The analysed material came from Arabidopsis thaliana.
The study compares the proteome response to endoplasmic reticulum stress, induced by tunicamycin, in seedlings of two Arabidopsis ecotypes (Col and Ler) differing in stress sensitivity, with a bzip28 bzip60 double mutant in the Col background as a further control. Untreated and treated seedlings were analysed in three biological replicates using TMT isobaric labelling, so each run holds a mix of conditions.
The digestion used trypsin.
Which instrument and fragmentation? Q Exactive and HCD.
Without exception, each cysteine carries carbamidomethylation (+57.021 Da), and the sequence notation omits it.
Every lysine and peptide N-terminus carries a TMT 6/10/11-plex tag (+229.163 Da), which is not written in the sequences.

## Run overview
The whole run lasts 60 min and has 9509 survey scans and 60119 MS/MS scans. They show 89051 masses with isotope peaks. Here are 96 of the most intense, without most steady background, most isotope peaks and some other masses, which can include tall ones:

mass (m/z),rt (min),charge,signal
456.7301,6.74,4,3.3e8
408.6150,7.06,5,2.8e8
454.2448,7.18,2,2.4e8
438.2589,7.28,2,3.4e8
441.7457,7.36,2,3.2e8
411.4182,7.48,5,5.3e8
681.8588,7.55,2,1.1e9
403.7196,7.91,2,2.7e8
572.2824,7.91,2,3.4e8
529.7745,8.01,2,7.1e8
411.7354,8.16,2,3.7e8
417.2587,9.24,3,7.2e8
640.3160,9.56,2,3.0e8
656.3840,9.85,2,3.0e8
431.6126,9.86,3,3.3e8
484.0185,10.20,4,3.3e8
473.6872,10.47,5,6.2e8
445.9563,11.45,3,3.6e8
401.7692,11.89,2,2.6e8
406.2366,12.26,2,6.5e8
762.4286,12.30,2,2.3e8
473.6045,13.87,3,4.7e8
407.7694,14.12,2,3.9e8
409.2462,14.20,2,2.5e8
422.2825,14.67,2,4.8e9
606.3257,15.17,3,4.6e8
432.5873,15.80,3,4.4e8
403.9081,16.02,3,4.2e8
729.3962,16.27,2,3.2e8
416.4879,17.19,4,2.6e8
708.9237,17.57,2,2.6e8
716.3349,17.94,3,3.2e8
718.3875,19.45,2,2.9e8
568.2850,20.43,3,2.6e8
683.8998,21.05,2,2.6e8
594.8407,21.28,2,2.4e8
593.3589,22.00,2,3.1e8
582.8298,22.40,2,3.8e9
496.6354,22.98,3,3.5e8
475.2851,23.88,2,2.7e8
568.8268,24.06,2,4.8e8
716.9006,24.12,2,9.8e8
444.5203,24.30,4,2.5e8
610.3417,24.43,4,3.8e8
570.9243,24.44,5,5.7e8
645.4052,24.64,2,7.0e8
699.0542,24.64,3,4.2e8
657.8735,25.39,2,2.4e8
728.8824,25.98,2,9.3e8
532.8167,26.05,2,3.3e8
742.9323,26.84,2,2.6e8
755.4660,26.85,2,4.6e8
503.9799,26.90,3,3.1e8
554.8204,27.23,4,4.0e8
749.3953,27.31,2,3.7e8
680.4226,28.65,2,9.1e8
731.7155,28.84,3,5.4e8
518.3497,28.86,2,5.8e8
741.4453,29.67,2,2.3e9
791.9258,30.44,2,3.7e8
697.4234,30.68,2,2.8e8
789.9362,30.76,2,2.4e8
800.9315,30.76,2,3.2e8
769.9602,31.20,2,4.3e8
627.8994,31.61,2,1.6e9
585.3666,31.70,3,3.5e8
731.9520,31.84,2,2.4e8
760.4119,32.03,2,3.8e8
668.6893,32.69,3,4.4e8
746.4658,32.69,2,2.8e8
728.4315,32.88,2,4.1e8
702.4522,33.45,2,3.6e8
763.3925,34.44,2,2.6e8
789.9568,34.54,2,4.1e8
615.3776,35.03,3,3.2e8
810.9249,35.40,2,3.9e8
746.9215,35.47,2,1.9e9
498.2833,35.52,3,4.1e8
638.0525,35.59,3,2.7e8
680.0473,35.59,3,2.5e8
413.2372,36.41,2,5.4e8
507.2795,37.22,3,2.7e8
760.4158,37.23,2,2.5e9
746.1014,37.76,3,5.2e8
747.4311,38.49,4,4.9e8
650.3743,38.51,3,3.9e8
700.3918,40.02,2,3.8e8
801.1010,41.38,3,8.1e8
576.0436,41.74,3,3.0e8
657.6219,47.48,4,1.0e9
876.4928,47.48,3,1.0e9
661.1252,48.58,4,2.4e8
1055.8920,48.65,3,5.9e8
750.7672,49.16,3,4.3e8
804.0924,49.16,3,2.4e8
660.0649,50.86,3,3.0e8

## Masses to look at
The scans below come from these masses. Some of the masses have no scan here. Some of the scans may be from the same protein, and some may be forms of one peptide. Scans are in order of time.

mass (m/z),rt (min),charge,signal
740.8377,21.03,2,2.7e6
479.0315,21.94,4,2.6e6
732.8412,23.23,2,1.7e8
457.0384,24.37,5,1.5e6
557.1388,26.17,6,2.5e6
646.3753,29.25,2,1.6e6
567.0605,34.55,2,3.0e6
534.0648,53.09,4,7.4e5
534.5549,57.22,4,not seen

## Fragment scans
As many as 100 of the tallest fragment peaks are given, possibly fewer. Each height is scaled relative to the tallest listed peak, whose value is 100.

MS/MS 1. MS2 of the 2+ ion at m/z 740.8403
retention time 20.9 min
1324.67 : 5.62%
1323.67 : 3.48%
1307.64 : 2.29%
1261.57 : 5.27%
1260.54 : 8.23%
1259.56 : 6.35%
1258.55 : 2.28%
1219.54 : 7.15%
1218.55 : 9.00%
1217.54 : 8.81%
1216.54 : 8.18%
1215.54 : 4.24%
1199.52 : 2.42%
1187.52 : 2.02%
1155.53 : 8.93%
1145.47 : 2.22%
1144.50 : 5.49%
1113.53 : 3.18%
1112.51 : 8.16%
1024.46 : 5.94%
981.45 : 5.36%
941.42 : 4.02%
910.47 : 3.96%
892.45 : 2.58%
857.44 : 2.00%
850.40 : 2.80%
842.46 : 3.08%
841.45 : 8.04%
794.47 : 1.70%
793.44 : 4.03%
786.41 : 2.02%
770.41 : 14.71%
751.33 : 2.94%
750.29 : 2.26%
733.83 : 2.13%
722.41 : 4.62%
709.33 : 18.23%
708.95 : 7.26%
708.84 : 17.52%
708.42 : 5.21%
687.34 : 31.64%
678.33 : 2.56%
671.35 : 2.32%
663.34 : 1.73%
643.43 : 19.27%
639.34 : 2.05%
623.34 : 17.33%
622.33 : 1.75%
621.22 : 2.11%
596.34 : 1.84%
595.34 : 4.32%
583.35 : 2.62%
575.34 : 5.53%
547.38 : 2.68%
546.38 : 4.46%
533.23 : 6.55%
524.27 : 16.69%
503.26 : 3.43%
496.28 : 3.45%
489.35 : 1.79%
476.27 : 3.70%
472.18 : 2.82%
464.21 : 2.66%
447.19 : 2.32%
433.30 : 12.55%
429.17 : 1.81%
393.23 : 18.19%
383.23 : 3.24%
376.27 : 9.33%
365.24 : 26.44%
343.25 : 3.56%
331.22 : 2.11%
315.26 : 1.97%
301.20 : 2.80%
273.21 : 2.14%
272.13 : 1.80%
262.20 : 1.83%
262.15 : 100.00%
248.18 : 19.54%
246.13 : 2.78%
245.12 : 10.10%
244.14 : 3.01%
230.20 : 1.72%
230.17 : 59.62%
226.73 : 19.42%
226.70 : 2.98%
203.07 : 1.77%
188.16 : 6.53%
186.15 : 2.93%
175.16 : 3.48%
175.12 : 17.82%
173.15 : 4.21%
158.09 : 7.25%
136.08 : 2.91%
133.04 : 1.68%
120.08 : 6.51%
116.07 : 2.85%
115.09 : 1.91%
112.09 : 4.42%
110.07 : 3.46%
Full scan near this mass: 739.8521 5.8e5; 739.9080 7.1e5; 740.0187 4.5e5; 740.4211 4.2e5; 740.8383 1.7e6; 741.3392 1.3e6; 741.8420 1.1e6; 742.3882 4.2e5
Candidate sequences:
1) YM(ox)VFACSDSR 99%
Protein: Beta carbonic anhydrase 2, chloroplastic (BCA2, P42737) (or a close relative)
Fragment assignments:
262.15  y_2
230.17  cleaved tag
365.24  a_1
393.23  b_1
175.12  y_1
708.84  precursor-CH4SO++
245.12  y_2-NH3
1155.53  b_8-CH4SO
158.09  y_1-NH3
1219.54  b_8
120.08  imm(F)
1024.46  y_9-CH4SO
575.34  b_3-CH4SO
722.41  b_4-CH4SO
112.09  imm(R-NH3)
793.44  b_5-CH4SO
941.42  y_8
476.27  b_2-CH4SO
244.14  y_2-H2O
136.08  imm(Y)
246.13  y_2-NH3 13C
464.21  y_4
447.19  y_4-NH3
639.34  b_3
786.41  b_4
857.44  b_5
133.04  imm(C(cam))

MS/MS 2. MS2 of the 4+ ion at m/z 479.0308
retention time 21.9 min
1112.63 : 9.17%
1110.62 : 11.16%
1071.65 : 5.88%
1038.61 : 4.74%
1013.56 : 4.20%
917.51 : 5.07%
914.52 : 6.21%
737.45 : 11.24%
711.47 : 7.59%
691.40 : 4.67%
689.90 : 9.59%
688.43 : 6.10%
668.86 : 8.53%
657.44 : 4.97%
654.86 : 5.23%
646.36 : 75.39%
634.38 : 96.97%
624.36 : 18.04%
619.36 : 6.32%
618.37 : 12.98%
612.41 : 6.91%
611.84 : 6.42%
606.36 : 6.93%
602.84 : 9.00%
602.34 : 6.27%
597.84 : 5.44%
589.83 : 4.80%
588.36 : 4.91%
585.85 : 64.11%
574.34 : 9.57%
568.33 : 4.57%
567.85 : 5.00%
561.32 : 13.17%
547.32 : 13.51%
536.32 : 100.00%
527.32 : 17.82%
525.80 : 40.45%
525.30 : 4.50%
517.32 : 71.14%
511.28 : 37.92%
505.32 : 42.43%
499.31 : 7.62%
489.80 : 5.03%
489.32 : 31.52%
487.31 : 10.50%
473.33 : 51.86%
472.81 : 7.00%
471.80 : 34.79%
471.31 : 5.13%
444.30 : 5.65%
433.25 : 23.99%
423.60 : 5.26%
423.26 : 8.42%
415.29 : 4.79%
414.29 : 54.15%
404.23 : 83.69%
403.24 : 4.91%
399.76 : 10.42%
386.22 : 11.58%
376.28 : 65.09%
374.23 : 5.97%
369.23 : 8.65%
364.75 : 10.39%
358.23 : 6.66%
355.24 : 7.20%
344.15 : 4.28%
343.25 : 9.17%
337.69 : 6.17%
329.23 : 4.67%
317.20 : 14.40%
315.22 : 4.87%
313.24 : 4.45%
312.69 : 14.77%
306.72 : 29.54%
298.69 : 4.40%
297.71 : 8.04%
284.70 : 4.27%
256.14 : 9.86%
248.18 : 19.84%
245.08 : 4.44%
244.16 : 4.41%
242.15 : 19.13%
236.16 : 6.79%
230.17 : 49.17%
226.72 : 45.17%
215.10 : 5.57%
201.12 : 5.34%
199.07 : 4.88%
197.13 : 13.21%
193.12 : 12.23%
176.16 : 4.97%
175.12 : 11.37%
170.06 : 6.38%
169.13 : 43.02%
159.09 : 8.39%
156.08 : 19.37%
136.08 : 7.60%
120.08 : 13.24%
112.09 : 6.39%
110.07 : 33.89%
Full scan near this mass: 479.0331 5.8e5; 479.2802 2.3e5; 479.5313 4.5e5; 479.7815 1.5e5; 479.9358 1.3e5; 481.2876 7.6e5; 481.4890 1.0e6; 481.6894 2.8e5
Candidate sequences:
1) SSIEPVEDVVRPK 99%
Protein: CB5LP (AXX17_At1g53740, A0A178WI87)
Fragment assignments:
536.32  y_7++
634.38  y_9++
404.23  b_2
646.36  b_4
517.32  b_3
376.28  y_1
585.85  y_8++
414.29  y_5++
473.33  y_2
230.17  cleaved tag
169.13  internal-PV-CO
471.80  y_6++
489.32  a_3
527.32  y_7-H2O++
317.20  b_1
197.13  internal-PV
618.37  a_4
386.22  b_2-H2O
364.75  y_4++
689.90  y_10-H2O++
423.26  y_9+++
499.31  b_3-H2O
711.47  y_4-NH3
612.41  y_3-NH3
112.09  imm(R-NH3)
619.36  a_4 13C
215.10  internal-DV
201.12  internal-SI
423.60  y_9+++ 13C
315.22  y_3++
245.08  internal-ED
344.15  internal-VED

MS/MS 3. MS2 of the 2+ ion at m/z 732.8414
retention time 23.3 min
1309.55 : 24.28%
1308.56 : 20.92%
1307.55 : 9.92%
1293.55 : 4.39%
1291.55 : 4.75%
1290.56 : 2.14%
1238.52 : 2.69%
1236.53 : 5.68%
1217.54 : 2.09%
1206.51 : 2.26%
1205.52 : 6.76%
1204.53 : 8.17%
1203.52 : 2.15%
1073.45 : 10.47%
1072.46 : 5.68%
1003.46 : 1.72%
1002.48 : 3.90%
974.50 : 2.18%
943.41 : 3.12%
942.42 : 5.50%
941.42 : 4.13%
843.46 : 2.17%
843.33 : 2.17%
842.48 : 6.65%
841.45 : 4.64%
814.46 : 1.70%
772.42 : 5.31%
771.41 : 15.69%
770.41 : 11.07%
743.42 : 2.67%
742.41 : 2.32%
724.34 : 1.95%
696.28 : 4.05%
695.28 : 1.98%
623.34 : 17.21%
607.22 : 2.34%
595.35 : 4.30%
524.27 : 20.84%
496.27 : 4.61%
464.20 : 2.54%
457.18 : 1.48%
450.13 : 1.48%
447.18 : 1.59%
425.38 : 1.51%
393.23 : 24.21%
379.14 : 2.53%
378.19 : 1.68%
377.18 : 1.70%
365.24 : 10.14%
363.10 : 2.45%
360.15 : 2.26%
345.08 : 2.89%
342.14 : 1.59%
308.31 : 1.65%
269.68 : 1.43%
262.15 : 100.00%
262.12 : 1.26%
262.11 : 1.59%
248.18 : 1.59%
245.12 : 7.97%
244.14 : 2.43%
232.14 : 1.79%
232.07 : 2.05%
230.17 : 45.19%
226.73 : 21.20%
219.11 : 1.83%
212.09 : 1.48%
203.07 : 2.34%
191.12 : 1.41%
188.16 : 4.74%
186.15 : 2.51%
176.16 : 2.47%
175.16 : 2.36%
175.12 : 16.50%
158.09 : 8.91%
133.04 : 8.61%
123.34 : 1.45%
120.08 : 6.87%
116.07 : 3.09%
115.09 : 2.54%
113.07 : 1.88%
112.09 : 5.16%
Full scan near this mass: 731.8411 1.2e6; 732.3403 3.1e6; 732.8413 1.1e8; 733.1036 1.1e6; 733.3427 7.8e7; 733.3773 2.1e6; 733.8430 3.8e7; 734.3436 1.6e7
Compared with scan 1, this peptide measures about 16.00 Da lighter. The peaks in common include scan 1's b_1, y_1, y_2, y_4 and y_8. Moved by the same mass: that scan's b_3 to 623.34, b_4 to 770.41, b_5 to 841.45, b_8 to 1203.52.
Candidate sequences:
1) YMVFACSDSR 99%
Protein: Beta carbonic anhydrase 2, chloroplastic (BCA2, P42737) (or a close relative)
Fragment assignments:
262.15  y_2
230.17  cleaved tag
393.23  b_1
524.27  b_2
623.34  b_3
175.12  y_1
770.41  b_4
365.24  a_1
158.09  y_1-NH3
133.04  imm(C(cam))
245.12  y_2-NH3
120.08  imm(F)
1072.46  y_9
112.09  imm(R-NH3)
841.45  b_5
496.27  a_2
595.35  a_3
941.42  y_8
345.08  internal-CSD-H2O
464.20  y_4
379.14  internal-FAC
363.10  internal-CSD
244.14  y_2-H2O
203.07  internal-SD
607.22  y_5-NH3
742.41  a_4
360.15  y_3-NH3
1203.52  b_8
1290.56  b_9
232.07  internal-AC
695.28  y_6
724.34  precursor-NH3++
219.11  internal-FA
377.18  y_3
378.19  internal-MVF
447.18  y_4-NH3
450.13  internal-CSDS
191.12  internal-FA-CO

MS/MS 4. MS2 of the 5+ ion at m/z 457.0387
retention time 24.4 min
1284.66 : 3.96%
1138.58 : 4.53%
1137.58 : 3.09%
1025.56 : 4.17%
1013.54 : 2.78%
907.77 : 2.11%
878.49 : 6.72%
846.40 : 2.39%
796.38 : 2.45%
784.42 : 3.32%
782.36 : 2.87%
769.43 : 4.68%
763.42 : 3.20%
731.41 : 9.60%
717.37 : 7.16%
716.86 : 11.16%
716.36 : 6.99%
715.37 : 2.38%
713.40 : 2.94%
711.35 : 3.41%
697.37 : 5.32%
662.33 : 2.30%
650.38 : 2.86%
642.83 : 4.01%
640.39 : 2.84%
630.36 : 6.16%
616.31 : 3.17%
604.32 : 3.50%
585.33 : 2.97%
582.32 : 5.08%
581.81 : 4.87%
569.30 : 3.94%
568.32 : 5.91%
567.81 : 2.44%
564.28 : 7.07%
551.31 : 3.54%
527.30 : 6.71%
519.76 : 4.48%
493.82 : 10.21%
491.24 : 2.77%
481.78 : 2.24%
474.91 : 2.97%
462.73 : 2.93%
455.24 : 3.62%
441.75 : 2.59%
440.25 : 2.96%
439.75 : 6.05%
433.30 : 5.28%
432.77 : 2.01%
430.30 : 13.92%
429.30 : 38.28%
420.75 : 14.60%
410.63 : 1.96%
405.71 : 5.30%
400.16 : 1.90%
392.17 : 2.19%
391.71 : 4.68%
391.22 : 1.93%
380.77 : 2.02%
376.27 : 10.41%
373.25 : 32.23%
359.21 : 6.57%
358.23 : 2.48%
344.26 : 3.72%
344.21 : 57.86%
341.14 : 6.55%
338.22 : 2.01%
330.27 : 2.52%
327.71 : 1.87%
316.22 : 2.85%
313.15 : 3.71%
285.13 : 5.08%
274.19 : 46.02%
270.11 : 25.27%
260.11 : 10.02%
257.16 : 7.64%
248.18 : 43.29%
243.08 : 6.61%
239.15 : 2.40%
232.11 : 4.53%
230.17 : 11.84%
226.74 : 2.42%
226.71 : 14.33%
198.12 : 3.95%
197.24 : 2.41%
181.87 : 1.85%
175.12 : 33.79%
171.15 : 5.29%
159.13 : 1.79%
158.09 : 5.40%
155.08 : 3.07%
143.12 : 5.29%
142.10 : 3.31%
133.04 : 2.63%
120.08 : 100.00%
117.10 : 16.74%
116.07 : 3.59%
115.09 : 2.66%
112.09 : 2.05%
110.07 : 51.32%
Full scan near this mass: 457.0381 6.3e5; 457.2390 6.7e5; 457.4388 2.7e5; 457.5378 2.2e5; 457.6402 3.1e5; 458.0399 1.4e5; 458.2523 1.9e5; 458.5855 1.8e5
Candidate sequences:
1) VCPSHVLDFHPGDAFVVR 99%
Protein: Beta carbonic anhydrase 2, chloroplastic (BCA2, P42737)
Fragment assignments:
120.08  imm(F)
110.07  imm(H)
274.19  y_2
175.12  y_1
373.25  y_3
270.11  internal-PGD
230.17  cleaved tag
257.16  y_2-NH3
564.28  b_13+++
341.14  internal-PGDA
568.32  b_3-H2O
158.09  y_1-NH3
405.71  b_5++
642.83  b_9++
1284.66  b_9
569.30  b_8++
455.24  b_6++
711.35  b_10++
763.42  y_7
1137.58  b_8
133.04  imm(C(cam))
112.09  imm(R-NH3)
400.16  internal-DFH

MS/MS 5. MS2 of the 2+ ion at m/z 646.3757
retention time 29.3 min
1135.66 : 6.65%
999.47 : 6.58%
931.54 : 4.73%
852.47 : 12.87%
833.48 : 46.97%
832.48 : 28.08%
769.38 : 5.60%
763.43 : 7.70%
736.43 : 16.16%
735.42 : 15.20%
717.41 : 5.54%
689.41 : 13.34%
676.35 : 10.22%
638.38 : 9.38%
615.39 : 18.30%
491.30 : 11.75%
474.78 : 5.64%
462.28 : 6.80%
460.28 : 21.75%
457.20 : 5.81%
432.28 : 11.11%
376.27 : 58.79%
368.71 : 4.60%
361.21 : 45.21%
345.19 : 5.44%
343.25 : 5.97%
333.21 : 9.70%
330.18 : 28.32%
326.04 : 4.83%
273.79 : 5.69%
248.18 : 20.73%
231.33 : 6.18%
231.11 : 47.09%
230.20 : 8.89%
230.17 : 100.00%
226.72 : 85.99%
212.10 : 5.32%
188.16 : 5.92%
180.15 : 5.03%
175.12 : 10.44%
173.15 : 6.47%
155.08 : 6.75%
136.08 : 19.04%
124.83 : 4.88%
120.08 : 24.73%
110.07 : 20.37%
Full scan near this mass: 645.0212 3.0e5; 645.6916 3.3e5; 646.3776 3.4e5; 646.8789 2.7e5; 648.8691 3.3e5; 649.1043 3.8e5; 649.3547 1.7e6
Candidate sequences:
1) MVPPFDK 99%
Protein: Beta carbonic anhydrase 2, chloroplastic (BCA2, P42737) (or a close relative)
Fragment assignments:
230.17  cleaved tag
376.27  y_1
361.21  b_1
832.48  y_5
120.08  imm(F)
460.28  b_2
735.42  y_4
491.30  y_2
432.28  a_2
333.21  a_1
638.38  y_3
457.20  internal-PPFD
717.41  y_4-H2O
931.54  y_6

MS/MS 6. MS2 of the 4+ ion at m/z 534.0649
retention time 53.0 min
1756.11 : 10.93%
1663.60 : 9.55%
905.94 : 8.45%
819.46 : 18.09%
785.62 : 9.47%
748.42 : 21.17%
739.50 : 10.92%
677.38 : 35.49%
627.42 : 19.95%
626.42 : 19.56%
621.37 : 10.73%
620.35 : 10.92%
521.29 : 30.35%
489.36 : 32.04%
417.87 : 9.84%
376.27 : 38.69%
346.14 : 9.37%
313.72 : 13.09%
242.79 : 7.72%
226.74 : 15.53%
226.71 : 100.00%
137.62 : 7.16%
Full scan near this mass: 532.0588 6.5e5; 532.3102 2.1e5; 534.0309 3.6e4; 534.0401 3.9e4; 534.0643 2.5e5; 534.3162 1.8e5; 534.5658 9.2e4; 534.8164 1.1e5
Candidate sequences:
1) YAGVGAAIEYAVLHLK 99%
Protein: Beta carbonic anhydrase 2, chloroplastic (BCA2, P42737)
Fragment assignments:
376.27  y_1
677.38  b_5
489.36  y_2
521.29  b_3
748.42  b_6
626.42  y_3
819.46  b_7
313.72  y_3++
620.35  b_4
739.50  y_4

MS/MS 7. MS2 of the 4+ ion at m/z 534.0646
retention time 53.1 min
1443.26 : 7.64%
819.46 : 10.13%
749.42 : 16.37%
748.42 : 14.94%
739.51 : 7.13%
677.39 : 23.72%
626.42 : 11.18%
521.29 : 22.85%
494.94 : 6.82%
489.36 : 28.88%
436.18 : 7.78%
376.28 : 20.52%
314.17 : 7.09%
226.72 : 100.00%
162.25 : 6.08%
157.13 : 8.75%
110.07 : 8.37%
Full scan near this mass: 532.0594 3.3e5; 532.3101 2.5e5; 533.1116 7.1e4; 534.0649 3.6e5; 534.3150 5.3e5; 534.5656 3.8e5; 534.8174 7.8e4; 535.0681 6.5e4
Same precursor as scan 6 and at about the same time. Recurring here: scan 6's b_3, b_5, b_6, b_7, y_1, y_2, y_3 and y_4.
Candidate sequences:
1) YAGVGAAIEYAVLHLK 99%
Protein: Beta carbonic anhydrase 2, chloroplastic (BCA2, P42737)
Fragment assignments:
489.36  y_2
677.39  b_5
521.29  b_3
376.28  y_1
748.42  b_6
626.42  y_3
819.46  b_7
110.07  imm(H)
739.51  y_4
314.17  internal-AIE

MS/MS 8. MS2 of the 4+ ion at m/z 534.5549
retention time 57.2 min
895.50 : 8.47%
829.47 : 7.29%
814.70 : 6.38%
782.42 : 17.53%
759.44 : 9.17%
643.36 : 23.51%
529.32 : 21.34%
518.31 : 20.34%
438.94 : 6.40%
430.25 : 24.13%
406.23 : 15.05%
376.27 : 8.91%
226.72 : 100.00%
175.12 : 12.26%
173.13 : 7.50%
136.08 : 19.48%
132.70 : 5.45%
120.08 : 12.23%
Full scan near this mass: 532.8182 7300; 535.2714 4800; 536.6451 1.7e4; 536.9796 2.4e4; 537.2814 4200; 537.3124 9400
Candidate sequences:
1) EAVNVSLANLLTYPFVR 99%
Protein: Beta carbonic anhydrase 2, chloroplastic (BCA2, P42737) (or a close relative)
Fragment assignments:
430.25  b_2
643.36  b_4
529.32  b_3
518.31  y_4
136.08  imm(Y)
782.42  y_6
175.12  y_1
120.08  imm(F)
895.50  y_7
829.47  b_6

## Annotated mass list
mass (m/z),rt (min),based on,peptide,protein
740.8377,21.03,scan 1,YM(ox)VFACSDSR,BCA2 (or a close relative)
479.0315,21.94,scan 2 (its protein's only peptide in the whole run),SSIEPVEDVVRPK,CB5LP (A0A178WI87) (rests on one peptide)
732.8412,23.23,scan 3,YMVFACSDSR,BCA2 (or a close relative)
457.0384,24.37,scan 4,VCPSHVLDFHPGDAFVVR,BCA2
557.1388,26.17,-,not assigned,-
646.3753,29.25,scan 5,MVPPFDK,BCA2 (or a close relative)
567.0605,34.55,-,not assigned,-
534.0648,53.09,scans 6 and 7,YAGVGAAIEYAVLHLK,BCA2
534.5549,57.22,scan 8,EAVNVSLANLLTYPFVR,BCA2 (or a close relative)

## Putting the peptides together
- Scans 1, 3, 4, 5, 6, 7 and 8: 5 peptides of Beta carbonic anhydrase 2, chloroplastic (BCA2, P42737). These scans cover residues 157-184, 189-195, 198-213 and 278-294 of its 331 residues. 3 of the peptides could also come from a close relative.